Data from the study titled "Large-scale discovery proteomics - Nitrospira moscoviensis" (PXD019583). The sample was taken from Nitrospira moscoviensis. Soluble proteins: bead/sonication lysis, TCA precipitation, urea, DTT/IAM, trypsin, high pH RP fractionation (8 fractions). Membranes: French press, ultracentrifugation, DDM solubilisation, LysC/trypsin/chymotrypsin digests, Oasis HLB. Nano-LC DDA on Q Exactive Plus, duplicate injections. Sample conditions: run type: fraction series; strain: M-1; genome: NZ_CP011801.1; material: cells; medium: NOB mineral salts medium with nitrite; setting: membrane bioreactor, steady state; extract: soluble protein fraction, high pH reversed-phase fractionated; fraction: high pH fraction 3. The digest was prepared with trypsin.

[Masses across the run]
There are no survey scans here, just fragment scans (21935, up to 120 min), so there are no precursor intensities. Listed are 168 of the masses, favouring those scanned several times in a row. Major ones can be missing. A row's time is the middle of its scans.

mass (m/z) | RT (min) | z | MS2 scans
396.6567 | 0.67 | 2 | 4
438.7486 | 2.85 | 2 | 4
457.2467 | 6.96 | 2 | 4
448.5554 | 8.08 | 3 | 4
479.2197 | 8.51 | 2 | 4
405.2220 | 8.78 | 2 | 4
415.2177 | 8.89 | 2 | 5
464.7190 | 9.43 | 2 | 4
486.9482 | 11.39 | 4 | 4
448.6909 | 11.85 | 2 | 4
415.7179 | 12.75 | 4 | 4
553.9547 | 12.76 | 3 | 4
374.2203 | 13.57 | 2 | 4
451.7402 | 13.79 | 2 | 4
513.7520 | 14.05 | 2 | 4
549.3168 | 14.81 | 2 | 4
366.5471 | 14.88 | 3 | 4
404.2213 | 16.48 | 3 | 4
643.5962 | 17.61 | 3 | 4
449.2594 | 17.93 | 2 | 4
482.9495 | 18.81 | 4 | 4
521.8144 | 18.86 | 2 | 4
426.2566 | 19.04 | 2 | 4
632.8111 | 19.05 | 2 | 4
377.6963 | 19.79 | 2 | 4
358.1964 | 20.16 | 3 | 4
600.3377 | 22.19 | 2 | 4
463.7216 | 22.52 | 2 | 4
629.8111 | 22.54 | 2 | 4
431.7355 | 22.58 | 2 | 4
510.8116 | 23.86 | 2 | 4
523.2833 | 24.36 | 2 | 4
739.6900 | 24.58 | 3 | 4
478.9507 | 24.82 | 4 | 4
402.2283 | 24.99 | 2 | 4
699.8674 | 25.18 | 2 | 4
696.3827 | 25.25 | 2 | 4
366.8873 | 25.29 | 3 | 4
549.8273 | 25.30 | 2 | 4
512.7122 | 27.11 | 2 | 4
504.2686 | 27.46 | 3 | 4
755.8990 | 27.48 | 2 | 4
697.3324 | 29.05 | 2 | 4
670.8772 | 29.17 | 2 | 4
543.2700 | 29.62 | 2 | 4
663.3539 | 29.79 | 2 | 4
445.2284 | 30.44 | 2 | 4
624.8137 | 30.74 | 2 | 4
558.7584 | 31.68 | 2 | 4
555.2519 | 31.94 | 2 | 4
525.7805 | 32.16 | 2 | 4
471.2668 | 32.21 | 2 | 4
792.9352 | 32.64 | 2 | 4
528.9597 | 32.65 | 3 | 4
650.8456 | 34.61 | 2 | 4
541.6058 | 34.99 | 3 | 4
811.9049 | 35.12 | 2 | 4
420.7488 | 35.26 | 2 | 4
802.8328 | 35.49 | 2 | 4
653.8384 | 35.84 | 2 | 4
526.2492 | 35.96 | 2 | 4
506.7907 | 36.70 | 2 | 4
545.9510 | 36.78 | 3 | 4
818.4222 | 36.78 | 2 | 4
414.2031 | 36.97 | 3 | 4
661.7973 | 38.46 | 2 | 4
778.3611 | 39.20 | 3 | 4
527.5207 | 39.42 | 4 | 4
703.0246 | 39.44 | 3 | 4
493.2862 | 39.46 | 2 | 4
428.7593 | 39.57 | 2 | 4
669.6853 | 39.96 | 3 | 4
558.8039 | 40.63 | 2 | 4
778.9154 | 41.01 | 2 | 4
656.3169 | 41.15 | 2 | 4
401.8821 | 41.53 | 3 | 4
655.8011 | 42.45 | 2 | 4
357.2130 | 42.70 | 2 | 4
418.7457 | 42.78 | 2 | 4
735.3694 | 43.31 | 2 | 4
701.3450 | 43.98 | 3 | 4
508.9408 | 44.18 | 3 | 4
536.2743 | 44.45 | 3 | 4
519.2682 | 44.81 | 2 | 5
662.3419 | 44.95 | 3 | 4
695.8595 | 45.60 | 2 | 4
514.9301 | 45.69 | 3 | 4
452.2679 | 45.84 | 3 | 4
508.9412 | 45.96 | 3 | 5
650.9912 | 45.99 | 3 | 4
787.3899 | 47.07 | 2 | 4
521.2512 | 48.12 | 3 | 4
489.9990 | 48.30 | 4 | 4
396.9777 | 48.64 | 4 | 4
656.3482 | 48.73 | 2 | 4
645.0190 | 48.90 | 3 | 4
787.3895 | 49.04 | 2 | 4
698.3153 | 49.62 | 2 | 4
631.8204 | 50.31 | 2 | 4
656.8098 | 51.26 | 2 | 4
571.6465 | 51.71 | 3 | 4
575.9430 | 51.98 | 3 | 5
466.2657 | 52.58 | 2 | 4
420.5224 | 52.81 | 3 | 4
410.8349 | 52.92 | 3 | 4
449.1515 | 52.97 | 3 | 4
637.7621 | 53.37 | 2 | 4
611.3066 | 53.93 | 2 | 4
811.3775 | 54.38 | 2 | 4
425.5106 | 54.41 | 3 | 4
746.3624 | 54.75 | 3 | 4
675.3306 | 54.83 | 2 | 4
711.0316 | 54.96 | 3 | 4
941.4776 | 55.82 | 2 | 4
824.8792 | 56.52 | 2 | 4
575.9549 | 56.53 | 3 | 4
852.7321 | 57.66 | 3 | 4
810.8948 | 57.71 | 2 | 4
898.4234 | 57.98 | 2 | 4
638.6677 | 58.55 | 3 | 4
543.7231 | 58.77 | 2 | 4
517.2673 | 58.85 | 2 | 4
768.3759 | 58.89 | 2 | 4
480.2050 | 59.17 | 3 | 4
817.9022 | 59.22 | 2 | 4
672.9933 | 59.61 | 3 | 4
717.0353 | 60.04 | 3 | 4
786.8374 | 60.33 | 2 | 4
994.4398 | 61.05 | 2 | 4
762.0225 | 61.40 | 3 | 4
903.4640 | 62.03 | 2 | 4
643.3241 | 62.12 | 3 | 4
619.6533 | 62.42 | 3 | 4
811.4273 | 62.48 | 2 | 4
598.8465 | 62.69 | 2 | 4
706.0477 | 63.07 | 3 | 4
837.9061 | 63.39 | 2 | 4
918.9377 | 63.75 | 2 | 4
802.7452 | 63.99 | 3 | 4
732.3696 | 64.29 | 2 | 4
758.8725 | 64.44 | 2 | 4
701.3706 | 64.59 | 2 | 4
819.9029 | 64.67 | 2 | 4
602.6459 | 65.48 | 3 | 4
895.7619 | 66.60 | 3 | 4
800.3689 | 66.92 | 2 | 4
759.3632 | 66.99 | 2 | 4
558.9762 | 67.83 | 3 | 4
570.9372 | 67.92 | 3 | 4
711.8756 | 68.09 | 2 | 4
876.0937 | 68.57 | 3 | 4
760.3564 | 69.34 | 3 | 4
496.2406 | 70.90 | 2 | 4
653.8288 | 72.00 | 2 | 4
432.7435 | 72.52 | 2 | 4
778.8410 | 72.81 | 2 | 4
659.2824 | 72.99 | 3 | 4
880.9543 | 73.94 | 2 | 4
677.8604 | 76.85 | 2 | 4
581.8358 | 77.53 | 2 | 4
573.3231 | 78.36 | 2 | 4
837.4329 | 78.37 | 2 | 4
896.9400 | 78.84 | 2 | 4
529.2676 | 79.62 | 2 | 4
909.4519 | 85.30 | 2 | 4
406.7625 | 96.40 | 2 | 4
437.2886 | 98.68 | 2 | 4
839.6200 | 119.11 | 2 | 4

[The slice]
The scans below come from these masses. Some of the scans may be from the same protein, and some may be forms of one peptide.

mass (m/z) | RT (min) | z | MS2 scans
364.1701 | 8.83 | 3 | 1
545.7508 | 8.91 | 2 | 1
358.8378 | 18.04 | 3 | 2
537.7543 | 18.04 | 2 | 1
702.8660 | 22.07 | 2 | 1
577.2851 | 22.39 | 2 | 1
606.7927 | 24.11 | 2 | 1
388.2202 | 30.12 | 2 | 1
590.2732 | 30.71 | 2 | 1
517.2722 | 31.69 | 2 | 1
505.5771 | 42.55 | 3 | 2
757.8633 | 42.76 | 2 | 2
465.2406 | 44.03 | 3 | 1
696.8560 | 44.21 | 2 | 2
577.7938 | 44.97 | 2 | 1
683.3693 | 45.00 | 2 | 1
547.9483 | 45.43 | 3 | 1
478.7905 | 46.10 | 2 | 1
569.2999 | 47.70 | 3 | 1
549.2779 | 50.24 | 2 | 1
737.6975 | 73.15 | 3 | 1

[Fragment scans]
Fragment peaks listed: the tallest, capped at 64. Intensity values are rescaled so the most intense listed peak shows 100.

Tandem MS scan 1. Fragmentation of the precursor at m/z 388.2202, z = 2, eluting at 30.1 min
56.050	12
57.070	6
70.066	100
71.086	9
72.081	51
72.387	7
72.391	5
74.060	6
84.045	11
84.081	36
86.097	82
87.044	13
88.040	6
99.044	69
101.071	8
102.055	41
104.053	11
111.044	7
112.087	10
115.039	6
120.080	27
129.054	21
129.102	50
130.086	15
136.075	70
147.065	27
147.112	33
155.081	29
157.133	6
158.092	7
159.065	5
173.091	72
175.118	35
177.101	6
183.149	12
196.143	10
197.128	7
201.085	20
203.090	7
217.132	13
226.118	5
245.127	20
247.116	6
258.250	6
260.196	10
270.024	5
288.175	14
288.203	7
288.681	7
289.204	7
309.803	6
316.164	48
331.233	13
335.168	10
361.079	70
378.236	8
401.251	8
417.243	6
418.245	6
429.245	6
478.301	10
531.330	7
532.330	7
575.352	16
Annotation:
  147.112 y1
  260.196 y2
  331.233 y3
  478.301 y4
  575.352 y5
  201.085 b2
  129.102 y1-H2O
  130.086 y1-NH3
  173.091 a2
  316.164 internal PFA
  429.245 internal PFAI
  70.066 imm. P
  84.045 imm. E-H2O
  84.081 imm. K-NH3
  86.097 imm. L/I
  102.055 imm. E
  120.080 imm. F
Proposed sequence: AEPFAIK
How sure: 0.98
Source protein: Penicillin-binding protein 1A (mrcA, A0A0K2GID9)

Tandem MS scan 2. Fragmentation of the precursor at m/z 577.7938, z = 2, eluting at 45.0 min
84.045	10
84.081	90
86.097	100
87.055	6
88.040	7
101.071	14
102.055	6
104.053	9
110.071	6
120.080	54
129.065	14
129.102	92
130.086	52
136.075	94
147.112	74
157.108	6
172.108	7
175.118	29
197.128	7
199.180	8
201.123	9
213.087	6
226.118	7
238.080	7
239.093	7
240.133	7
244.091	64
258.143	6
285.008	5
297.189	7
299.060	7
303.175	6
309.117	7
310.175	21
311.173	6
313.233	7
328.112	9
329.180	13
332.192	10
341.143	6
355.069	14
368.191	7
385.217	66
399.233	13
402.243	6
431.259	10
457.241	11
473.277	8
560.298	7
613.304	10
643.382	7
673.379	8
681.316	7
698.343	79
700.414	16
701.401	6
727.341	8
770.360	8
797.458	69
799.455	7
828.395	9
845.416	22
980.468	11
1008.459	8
Annotation:
  147.112 y1
  310.175 y2
  457.241 y3
  770.360 y6
  385.217 b3
  698.343 b6
  845.416 b7
  129.102 y1-H2O
  130.086 y1-NH3
  980.468 y8-H2O
  368.191 b3-NH3
  681.316 b6-NH3
  828.395 b7-NH3
  213.087 internal DP
  84.081 imm. K-NH3
  86.097 imm. L/I
  88.040 imm. D
  120.080 imm. F
  136.075 imm. Y
Proposed sequence: RLDPTDFYK
How sure: 0.98
Source protein: Penicillin-binding protein 1A (mrcA, A0A0K2GID9)
Looks chimeric with: AGDLPGGIAAGVR, charge 2, m/z 577.32; its peaks: b2 129.065, y1 175.118, b3 244.091, y4 402.243, y5 473.277, y7 643.382, y9 797.458

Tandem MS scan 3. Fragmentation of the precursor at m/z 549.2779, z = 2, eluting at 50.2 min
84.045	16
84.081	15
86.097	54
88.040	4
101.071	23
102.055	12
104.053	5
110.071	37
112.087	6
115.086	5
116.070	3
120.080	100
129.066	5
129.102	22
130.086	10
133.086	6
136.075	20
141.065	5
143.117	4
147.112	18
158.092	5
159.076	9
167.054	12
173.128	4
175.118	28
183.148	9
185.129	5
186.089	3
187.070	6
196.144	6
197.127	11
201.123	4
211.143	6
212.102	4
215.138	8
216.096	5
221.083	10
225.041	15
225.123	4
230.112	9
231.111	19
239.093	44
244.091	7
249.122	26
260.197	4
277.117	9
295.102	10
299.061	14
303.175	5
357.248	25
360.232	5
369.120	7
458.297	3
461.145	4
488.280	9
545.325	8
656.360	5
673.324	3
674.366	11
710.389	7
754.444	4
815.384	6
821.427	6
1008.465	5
Annotation:
  147.112 y1
  260.197 y2
  357.248 y3
  458.297 y4
  545.325 y5
  674.366 y6
  821.427 y7
  277.117 b2
  129.102 y1-H2O
  130.086 y1-NH3
  656.360 y6-H2O
  102.055 a1
  249.122 a2
  84.045 imm. E-H2O
  84.081 imm. K-NH3
  86.097 imm. L/I
  120.080 imm. F
Proposed sequence: EFFESTPIK
How sure: 0.99
Source protein: Putative SAM-dependent methyltransferase (NITMOv2_3500, A0A0K2GH06)

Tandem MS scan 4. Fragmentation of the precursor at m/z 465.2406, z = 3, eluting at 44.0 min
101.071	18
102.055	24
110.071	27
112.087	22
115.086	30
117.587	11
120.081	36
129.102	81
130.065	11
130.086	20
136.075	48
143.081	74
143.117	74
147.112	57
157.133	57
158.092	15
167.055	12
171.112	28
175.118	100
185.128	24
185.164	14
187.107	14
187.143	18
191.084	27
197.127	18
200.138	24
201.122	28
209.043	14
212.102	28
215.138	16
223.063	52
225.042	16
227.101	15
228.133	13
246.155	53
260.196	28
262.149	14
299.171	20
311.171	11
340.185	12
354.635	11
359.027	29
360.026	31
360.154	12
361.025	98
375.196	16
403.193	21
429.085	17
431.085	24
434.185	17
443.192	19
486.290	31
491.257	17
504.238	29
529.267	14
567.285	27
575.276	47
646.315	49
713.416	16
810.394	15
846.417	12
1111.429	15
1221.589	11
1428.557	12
Annotation:
  175.118 y1
  246.155 y2
  375.196 y3
  504.238 y4
  575.276 y5
  646.315 y6
  171.112 b2
  299.171 b3
  158.092 y1-NH3
  143.117 a2
  101.071 imm. Q
  102.055 imm. E
  112.087 imm. R-NH3
  120.081 imm. F
Proposed sequence: AVQTFTVAAEEAR at M+1
How sure: 0.99
Source protein: NAD-dependent aldehyde dehydrogenase (NITMOv2_4299, A0A0K2GIB6)

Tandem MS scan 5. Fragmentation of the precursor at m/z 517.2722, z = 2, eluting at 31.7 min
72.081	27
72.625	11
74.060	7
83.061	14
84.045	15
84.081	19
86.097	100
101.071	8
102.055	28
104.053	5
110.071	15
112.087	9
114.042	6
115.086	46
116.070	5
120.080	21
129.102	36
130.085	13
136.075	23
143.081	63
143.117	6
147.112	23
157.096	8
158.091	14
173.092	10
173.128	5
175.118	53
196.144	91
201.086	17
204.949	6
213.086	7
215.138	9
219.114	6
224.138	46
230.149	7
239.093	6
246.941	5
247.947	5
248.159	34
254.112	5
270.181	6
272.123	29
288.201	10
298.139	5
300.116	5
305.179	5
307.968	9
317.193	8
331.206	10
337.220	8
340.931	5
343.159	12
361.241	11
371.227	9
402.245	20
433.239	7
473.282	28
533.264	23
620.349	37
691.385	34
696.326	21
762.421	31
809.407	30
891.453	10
Annotation:
  175.118 y1
  331.206 y3
  402.245 y4
  473.282 y5
  620.349 y6
  691.385 y7
  762.421 y8
  143.081 b2
  272.123 b3
  343.159 b4
  158.091 y1-NH3
  254.112 b3-H2O
  115.086 a2
  72.081 imm. V
  84.045 imm. E-H2O
  102.055 imm. E
  112.087 imm. R-NH3
  120.080 imm. F
Proposed sequence: AAEAAFAAGVR
How sure: 0.99
Source protein: Penicillin-binding protein 1A (mrcA, A0A0K2GID9)

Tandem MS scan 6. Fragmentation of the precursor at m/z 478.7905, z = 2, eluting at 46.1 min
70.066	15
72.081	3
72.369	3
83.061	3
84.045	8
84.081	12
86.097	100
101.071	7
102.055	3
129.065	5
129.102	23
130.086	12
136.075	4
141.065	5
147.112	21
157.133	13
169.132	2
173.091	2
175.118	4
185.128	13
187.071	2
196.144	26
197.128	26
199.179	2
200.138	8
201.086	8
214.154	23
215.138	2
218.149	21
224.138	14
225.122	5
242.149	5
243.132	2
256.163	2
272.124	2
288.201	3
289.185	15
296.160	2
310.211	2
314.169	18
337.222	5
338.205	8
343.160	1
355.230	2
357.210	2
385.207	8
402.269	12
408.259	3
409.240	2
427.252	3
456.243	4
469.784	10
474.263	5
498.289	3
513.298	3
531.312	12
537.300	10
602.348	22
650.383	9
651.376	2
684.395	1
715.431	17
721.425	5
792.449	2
Annotation:
  147.112 y1
  218.149 y2
  289.185 y3
  402.269 y4
  531.312 y5
  602.348 y6
  715.431 y7
  242.149 b2
  355.230 b3
  129.102 y1-H2O
  130.086 y1-NH3
  200.138 y2-H2O
  513.298 y5-H2O
  224.138 b2-H2O
  225.122 b2-NH3
  337.222 b3-H2O
  338.205 b3-NH3
  408.259 b4-H2O
  409.240 b4-NH3
  537.300 b5-H2O
  650.383 b6-H2O
  721.425 b7-H2O
  101.071 a1
  214.154 a2
  469.784 parent-H2O++
  157.133 internal LA-CO
  173.091 internal AE-CO
  185.128 internal LA
  201.086 internal AE
  215.138 internal EL-CO
  243.132 internal EL
  256.163 internal LAA
  296.160 internal LAE-H2O
  314.169 internal LAE
  385.207 internal AELA
  427.252 internal LLAE
  84.045 imm. E-H2O
  84.081 imm. K-NH3
  86.097 imm. L/I
  102.055 imm. E
Proposed sequence: QLLAELAAK
How sure: 0.99
Source protein: Pyruvate:ferredoxin oxidoreductase, beta subunit (porB, A0A0K2G8G1)

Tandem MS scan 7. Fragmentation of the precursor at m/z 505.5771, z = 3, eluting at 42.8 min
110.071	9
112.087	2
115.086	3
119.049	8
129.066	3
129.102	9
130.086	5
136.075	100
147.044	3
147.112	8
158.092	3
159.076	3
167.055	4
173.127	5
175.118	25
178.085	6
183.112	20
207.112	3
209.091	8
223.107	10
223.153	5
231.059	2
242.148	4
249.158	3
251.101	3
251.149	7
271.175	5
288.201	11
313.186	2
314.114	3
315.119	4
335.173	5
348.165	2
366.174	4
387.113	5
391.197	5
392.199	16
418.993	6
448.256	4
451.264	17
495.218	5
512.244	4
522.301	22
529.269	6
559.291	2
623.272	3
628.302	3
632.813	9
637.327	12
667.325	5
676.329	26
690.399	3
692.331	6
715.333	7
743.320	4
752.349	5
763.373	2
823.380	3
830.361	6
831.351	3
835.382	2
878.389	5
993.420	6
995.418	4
Annotation:
  175.118 y1
  288.201 y2
  451.264 y3
  522.301 y4
  637.327 y5
  752.349 y6
  823.380 y7
  632.813 y11++
  676.329 y12++
  251.101 b2
  692.331 b6
  763.373 b7
  878.389 b8
  993.420 b9
  158.092 y1-NH3
  271.175 y2-NH3
  667.325 y12-H2O++
  559.291 b5-H2O
  223.107 a2
  231.059 internal DD
  112.087 imm. R-NH3
  136.075 imm. Y
Proposed sequence: YSIRGDADDAYIR
How sure: 0.99
Source protein: Cell division protein ZapA (NITMOv2_4172, A0A0K2GIV8)
Looks chimeric with: HLDEQQAIQIGMK, charge 3, m/z 504.26; its peaks: y1 147.112, b2 251.149, y3 335.173, b3 366.174, y4 448.256, b4 495.218, b5 623.272

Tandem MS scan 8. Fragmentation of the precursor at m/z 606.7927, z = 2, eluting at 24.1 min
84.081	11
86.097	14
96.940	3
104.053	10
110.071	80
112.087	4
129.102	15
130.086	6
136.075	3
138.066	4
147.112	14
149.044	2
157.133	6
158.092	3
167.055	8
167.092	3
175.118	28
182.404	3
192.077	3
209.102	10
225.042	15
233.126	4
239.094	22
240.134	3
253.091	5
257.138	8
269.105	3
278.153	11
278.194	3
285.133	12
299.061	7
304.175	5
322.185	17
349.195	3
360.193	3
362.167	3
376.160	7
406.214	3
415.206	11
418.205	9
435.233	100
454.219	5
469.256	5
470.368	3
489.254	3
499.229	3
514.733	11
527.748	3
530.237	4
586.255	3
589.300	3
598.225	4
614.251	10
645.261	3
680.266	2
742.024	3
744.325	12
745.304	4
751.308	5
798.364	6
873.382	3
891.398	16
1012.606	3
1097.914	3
Annotation:
  147.112 y1
  278.153 y2
  415.206 y3
  530.237 y4
  645.261 y5
  744.325 y6
  891.398 y7
  514.733 y8++
  322.185 b3
  469.256 b4
  798.364 b7
  129.102 y1-H2O
  130.086 y1-NH3
  873.382 y7-H2O
  304.175 b3-H2O
  157.133 a2
  362.167 internal FVD
  499.229 internal HFVD
  84.081 imm. K-NH3
  86.097 imm. L/I
  104.053 imm. M
  110.071 imm. H
Proposed sequence: LAHFVDDHMK
How sure: 0.99
Source protein: Cell division protein ZapA (NITMOv2_4172, A0A0K2GIV8)

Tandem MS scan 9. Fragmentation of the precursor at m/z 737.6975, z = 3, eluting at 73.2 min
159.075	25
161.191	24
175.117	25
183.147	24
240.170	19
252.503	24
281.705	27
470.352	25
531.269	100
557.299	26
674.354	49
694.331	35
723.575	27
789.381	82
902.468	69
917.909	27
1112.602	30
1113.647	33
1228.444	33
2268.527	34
Annotation:
  175.117 y1
  674.354 y6
  789.381 y7
  902.468 y8
  1112.602 y10
Proposed sequence: AGDPTDDATVVGPLIDQTAAQR
How sure: 0.60
Not ruled out: something else [0.40]
Source protein: NAD-dependent aldehyde dehydrogenase (NITMOv2_4299, A0A0K2GIB6), if the peptide is right

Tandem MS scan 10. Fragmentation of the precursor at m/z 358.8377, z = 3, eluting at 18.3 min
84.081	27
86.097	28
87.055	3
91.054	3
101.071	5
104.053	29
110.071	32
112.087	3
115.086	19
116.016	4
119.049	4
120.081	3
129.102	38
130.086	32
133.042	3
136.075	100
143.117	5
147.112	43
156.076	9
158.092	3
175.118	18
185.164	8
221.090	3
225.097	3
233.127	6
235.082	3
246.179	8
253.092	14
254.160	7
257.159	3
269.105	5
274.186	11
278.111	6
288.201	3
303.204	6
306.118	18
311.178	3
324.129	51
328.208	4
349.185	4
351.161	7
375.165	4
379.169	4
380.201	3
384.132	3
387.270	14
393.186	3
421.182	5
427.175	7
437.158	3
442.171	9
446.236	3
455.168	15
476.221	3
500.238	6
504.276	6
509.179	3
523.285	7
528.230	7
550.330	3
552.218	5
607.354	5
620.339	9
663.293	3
Annotation:
  147.112 y1
  246.179 y2
  303.204 y3
  523.285 y5
  620.339 y6
  324.129 b3
  455.168 b4
  552.218 b5
  129.102 y1-H2O
  130.086 y1-NH3
  306.118 b3-H2O
  437.158 b4-H2O
  427.175 a4
  221.090 internal YG
  225.097 internal DH-CO
  253.092 internal DH
  269.105 internal HM
  278.111 internal YGG
  375.165 internal PYGG
  384.132 internal DHM
  84.081 imm. K-NH3
  104.053 imm. M
  110.071 imm. H
  136.075 imm. Y
Proposed sequence: ADHMPYGGVK
How sure: 0.99
Source protein: NAD-dependent aldehyde dehydrogenase (NITMOv2_4299, A0A0K2GIB6)

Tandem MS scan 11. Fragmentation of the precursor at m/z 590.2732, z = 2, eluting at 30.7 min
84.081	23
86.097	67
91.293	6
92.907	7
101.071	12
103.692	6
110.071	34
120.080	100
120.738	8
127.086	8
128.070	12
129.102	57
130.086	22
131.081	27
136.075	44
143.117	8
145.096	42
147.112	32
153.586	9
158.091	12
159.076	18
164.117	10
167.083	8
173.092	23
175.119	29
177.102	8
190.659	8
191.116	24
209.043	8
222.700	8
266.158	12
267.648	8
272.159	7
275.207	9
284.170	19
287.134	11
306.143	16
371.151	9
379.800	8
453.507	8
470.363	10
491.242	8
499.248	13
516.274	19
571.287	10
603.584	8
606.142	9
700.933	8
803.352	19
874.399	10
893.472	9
Annotation:
  147.112 y1
  284.170 y2
  874.399 y8
  159.076 b2
  306.143 b3
  129.102 y1-H2O
  130.086 y1-NH3
  266.158 y2-H2O
  131.081 a2
  84.081 imm. K-NH3
  110.071 imm. H
  120.080 imm. F
Proposed sequence: SAFAGFDAEHK
How sure: 0.99
Source protein: Hydrogenase expression/formation protein (hypD, A0A088N9K3)

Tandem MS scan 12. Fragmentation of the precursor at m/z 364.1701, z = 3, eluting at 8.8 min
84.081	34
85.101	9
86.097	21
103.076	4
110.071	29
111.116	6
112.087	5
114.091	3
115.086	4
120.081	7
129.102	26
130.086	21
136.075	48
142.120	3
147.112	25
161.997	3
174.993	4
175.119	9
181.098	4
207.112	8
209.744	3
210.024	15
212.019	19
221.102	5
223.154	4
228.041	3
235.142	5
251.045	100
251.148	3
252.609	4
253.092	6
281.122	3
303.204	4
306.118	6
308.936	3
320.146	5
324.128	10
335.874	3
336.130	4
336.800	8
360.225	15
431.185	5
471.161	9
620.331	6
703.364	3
Against scan 10, this peptide measures about 16.00 Da heavier. The peaks in common include scan 10's b3, y1, y3 and y6. Shifted by that mass: that scan's b4 to 471.161.
Annotation:
  147.112 y1
  303.204 y3
  360.225 y4
  620.331 y6
  324.128 b3
  471.161 b4
  129.102 y1-H2O
  130.086 y1-NH3
  306.118 b3-H2O
  84.081 imm. K-NH3
  110.071 imm. H
  136.075 imm. Y
Proposed sequence: ADHM(ox)PYGGVK
How sure: 0.99
Source protein: NAD-dependent aldehyde dehydrogenase (NITMOv2_4299, A0A0K2GIB6)

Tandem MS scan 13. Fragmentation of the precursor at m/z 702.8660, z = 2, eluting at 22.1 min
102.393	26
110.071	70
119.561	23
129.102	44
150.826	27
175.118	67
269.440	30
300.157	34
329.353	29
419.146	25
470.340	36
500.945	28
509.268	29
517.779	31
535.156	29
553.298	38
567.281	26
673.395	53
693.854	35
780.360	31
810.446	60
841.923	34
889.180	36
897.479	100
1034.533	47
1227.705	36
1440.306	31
Annotation:
  175.118 y1
  673.395 y6
  810.446 y7
  897.479 y8
  1034.533 y9
  517.779 y9++
  553.298 y10++
  300.157 b3
  509.268 y9-NH3++
  693.854 parent-H2O++
  110.071 imm. H
Proposed sequence: DALAHSHNLATVR
How sure: 0.99
Source protein: Penicillin-binding protein 1A (mrcA, A0A0K2GID9)

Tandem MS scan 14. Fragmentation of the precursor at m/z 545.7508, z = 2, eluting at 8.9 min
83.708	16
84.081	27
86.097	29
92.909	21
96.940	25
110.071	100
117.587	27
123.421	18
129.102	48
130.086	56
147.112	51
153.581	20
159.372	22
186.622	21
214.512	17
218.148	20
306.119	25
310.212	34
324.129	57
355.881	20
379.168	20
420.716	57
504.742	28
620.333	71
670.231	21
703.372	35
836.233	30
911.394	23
Same neutral mass as scan 12, in a different charge state and at about the same time. The peaks in common include that scan's b3, y1 and y6.
Annotation:
  147.112 y1
  620.333 y6
  324.129 b3
  129.102 y1-H2O
  130.086 y1-NH3
  306.119 b3-H2O
  84.081 imm. K-NH3
  110.071 imm. H
Proposed sequence: ADHM(ox)PYGGVK
How sure: 0.90
Source protein: NAD-dependent aldehyde dehydrogenase (NITMOv2_4299, A0A0K2GIB6)

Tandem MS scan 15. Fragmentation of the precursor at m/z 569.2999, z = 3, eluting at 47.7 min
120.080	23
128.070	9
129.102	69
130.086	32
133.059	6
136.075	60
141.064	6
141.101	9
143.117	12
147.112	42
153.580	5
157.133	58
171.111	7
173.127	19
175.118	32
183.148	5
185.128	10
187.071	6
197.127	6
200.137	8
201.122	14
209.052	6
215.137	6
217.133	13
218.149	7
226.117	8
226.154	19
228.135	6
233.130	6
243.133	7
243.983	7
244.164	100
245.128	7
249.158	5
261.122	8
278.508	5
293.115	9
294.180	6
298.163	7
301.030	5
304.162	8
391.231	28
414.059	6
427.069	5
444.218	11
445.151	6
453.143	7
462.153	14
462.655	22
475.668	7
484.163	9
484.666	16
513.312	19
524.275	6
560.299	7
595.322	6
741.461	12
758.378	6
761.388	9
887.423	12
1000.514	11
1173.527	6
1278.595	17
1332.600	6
Annotation: none made
Proposed sequence: no reliable match

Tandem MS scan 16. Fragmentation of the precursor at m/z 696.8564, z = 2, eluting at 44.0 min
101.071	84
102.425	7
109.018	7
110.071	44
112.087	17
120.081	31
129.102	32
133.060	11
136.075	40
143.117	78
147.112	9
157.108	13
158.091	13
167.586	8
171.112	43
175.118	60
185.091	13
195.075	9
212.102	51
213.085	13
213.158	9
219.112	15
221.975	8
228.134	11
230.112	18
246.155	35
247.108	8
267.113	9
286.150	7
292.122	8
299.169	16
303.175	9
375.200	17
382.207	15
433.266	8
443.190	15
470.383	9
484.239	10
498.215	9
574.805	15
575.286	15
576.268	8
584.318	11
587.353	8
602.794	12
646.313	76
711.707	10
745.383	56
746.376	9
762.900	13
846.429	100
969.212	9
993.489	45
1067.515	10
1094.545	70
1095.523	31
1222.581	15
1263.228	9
Annotation:
  175.118 y1
  246.155 y2
  375.200 y3
  646.313 y6
  745.383 y7
  846.429 y8
  993.489 y9
  1094.545 y10
  171.112 b2
  299.169 b3
  157.108 y1-H2O
  158.091 y1-NH3
  602.794 y11-H2O++
  382.207 b4-H2O
  143.117 a2
  212.102 internal QT-H2O
  228.134 internal VQ
  230.112 internal QT
  101.071 imm. Q
  112.087 imm. R-NH3
  120.081 imm. F
Proposed sequence: AVQTFTVAAEEAR
How sure: 0.99
Source protein: NAD-dependent aldehyde dehydrogenase (NITMOv2_4299, A0A0K2GIB6)

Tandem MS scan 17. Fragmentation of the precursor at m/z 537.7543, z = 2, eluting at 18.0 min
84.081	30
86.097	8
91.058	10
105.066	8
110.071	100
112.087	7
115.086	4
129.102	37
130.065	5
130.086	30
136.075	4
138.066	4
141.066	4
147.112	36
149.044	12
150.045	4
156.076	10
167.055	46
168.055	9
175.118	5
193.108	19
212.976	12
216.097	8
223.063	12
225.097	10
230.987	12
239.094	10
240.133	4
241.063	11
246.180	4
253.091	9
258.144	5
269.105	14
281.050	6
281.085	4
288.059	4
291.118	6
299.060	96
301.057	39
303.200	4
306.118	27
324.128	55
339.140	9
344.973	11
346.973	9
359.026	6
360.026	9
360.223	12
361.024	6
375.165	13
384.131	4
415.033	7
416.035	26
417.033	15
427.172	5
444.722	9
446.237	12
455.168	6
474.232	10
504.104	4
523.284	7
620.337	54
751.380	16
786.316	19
The same neutral mass as scan 10, in a different charge state and at about the same time. Recurring here: that scan's b3, b4, y1, y2, y3, y5 and y6.
Annotation:
  147.112 y1
  246.180 y2
  303.200 y3
  360.223 y4
  523.284 y5
  620.337 y6
  751.380 y7
  444.722 y8++
  324.128 b3
  455.168 b4
  129.102 y1-H2O
  130.086 y1-NH3
  306.118 b3-H2O
  427.172 a4
  375.165 internal PYGG
  384.131 internal DHM
  474.232 internal PYGGV
  84.081 imm. K-NH3
  110.071 imm. H
  136.075 imm. Y
Proposed sequence: ADHMPYGGVK
How sure: 0.99
Source protein: NAD-dependent aldehyde dehydrogenase (NITMOv2_4299, A0A0K2GIB6)

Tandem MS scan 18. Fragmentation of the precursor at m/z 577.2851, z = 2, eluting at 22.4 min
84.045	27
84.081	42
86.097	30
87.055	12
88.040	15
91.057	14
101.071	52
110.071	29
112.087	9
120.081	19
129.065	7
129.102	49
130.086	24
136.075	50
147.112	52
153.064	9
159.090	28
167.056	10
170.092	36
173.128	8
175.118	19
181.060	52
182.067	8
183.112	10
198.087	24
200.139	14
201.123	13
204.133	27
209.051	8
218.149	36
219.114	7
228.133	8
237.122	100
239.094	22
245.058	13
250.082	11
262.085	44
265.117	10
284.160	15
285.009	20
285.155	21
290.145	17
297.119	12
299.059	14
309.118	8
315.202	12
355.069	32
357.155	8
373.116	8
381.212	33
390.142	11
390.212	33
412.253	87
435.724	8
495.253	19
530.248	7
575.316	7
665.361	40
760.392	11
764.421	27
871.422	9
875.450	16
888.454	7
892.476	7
Annotation:
  147.112 y1
  218.149 y2
  381.212 y3
  665.361 y6
  764.421 y7
  262.085 b2
  390.142 b3
  129.102 y1-H2O
  130.086 y1-NH3
  200.139 y2-H2O
  201.123 y2-NH3
  875.450 y8-NH3
  198.087 b2-CH4SO
  245.058 b2-NH3
  373.116 b3-NH3
  87.055 a1
  285.155 internal QVG
  84.045 imm. Q-NH3
  84.081 imm. K-NH3
  86.097 imm. L/I
  101.071 imm. Q
  136.075 imm. Y
Proposed sequence: NM(ox)QVGNIYAK
How sure: 0.99
Source protein: Putative SAM-dependent methyltransferase (NITMOv2_3500, A0A0K2GH06)
Looks chimeric with: TYQGQYPPAK, charge 2, m/z 576.79; its peaks: b2 265.117, y3 315.202, y4 412.253, y5 575.316, y7 760.392, y8 888.454

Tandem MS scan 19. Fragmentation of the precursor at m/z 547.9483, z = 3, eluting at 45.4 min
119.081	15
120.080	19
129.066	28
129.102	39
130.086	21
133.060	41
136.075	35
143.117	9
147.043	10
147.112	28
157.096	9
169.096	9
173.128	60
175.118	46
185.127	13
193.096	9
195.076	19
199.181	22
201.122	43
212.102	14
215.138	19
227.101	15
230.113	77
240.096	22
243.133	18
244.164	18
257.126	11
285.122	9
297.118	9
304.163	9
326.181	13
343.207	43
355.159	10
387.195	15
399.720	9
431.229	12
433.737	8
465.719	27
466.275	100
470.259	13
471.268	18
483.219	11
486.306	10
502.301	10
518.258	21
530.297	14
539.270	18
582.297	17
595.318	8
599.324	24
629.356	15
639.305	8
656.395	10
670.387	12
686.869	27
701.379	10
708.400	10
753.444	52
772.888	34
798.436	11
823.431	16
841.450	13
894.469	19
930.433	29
Annotation:
  175.118 y1
  343.207 y3
  471.268 y4
  599.324 y5
  841.450 y7
  629.356 y10++
  686.869 y11++
  772.888 y13++
  930.433 b8
  465.719 b8++
  326.181 y3-NH3
  582.297 y5-NH3
  823.431 y7-H2O
  120.080 imm. F
Proposed sequence: PGDDRFIEIQQPAR
How sure: 0.99
Source protein: Penicillin-binding protein 1A (mrcA, A0A0K2GID9)

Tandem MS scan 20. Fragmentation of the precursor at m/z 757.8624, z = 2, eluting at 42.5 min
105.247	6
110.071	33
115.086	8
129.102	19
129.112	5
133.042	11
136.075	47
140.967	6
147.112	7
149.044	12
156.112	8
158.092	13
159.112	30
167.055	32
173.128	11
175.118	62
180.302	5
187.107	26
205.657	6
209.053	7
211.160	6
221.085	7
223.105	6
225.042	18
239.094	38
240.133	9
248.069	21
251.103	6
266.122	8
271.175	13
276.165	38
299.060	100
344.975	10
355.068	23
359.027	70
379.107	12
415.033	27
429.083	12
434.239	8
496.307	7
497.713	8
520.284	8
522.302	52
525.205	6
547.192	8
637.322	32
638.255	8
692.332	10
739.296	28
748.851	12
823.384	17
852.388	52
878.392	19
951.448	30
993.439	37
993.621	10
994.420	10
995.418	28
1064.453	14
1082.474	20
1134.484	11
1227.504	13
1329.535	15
The same neutral mass as scan 7, at another charge and at about the same time. Recurring here: that scan's b2, b6, b8, b9, y1, y4, y5 and y7.
Annotation:
  175.118 y1
  522.302 y4
  637.322 y5
  823.384 y7
  995.418 y9
  251.103 b2
  520.284 b4
  692.332 b6
  878.392 b8
  993.439 b9
  1064.453 b10
  1227.504 b11
  158.092 y1-NH3
  271.175 y2-NH3
  434.239 y3-NH3
  223.105 a2
  748.851 parent-H2O++
  129.112 imm. R
  136.075 imm. Y
Proposed sequence: YSIRGDADDAYIR
How sure: 0.99
Source protein: Cell division protein ZapA (NITMOv2_4172, A0A0K2GIV8)

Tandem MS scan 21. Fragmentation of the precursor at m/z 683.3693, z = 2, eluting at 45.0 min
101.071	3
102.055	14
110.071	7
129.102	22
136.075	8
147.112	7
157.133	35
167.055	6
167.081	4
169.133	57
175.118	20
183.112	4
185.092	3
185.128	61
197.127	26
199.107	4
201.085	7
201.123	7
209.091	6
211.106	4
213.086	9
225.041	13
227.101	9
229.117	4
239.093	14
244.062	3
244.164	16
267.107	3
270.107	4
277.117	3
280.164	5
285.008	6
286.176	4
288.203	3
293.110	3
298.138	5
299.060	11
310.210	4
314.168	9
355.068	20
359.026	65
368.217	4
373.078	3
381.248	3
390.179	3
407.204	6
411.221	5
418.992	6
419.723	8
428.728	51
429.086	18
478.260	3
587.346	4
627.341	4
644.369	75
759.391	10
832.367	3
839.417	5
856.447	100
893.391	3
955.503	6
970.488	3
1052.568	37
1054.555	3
Annotation:
  175.118 y1
  288.203 y2
  587.346 y5
  644.369 y6
  759.391 y7
  856.447 y8
  428.728 y8++
  478.260 y9++
  1052.568 y10
  185.128 b2
  314.168 b3
  411.221 b4
  627.341 y6-NH3
  839.417 y8-NH3
  419.723 y8-H2O++
  157.133 a2
  286.176 a3
  169.133 internal PV-CO
  185.092 internal PD-CO
  197.127 internal PV
  199.107 internal PT
  201.085 internal AE
  209.091 internal EP-H2O
  213.086 internal PD
  227.101 internal EP
  270.107 internal PDG
  298.138 internal AEP
  102.055 imm. E
Proposed sequence: LAEPVPDGPTTIR
How sure: 0.99
Source protein: Putative N-carbamoyl-D-amino acid hydrolase (NITMOv2_3595, A0A0K2GHA1)

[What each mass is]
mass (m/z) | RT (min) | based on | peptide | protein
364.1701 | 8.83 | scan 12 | ADHM(ox)PYGGVK | NAD-dependent aldehyde dehydrogenase (A0A0K2GIB6)
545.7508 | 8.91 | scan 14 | ADHM(ox)PYGGVK | NAD-dependent aldehyde dehydrogenase (A0A0K2GIB6)
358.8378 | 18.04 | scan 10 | ADHMPYGGVK | NAD-dependent aldehyde dehydrogenase (A0A0K2GIB6)
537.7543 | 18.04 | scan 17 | ADHMPYGGVK | NAD-dependent aldehyde dehydrogenase (A0A0K2GIB6)
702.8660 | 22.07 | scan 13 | DALAHSHNLATVR | mrcA
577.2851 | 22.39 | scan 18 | NM(ox)QVGNIYAK | Putative SAM-dependent methyltransferase (A0A0K2GH06)
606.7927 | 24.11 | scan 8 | LAHFVDDHMK | Cell division protein ZapA (A0A0K2GIV8)
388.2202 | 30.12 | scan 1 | AEPFAIK | mrcA
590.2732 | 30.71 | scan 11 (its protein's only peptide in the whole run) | SAFAGFDAEHK | hypD (rests on one peptide)
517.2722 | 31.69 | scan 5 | AAEAAFAAGVR | mrcA
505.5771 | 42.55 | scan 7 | YSIRGDADDAYIR | Cell division protein ZapA (A0A0K2GIV8)
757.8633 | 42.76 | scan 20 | YSIRGDADDAYIR | Cell division protein ZapA (A0A0K2GIV8)
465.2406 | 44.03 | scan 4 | AVQTFTVAAEEAR at M+1 | NAD-dependent aldehyde dehydrogenase (A0A0K2GIB6)
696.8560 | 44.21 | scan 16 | AVQTFTVAAEEAR | NAD-dependent aldehyde dehydrogenase (A0A0K2GIB6)
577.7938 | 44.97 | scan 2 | RLDPTDFYK | mrcA
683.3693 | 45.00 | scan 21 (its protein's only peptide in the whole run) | LAEPVPDGPTTIR | Putative N-carbamoyl-D-amino acid hydrolase (A0A0K2GHA1) (rests on one peptide)
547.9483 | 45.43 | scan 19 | PGDDRFIEIQQPAR | mrcA
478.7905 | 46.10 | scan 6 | QLLAELAAK | porB
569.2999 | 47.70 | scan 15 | not assigned | -
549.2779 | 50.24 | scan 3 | EFFESTPIK | Putative SAM-dependent methyltransferase (A0A0K2GH06)
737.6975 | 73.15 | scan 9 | AGDPTDDATVVGPLIDQTAAQR (uncertain) | NAD-dependent aldehyde dehydrogenase (A0A0K2GIB6), if the peptide is right

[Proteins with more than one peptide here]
- Scans 1, 2, 5, 13 and 19: 5 peptides of Penicillin-binding protein 1A (mrcA, A0A0K2GID9). These scans cover residues 2-15, 315-325, 539-551, 606-612 and 777-785 of its 800 residues.
- Scans 3 and 18: 2 peptides of Putative SAM-dependent methyltransferase (NITMOv2_3500, A0A0K2GH06). These scans cover residues 104-112 and 288-297 of its 300 residues.
- Scans 4, 10, 12, 14, 16 and 17: 2 peptides of NAD-dependent aldehyde dehydrogenase (NITMOv2_4299, A0A0K2GIB6). These scans cover residues 104-116 and 438-447 of its 480 residues. Scan 9 may belong here too.
- Scans 7, 8 and 20: 2 peptides of Cell division protein ZapA (NITMOv2_4172, A0A0K2GIV8). These scans cover residues 14-26 and 28-37 of its 98 residues.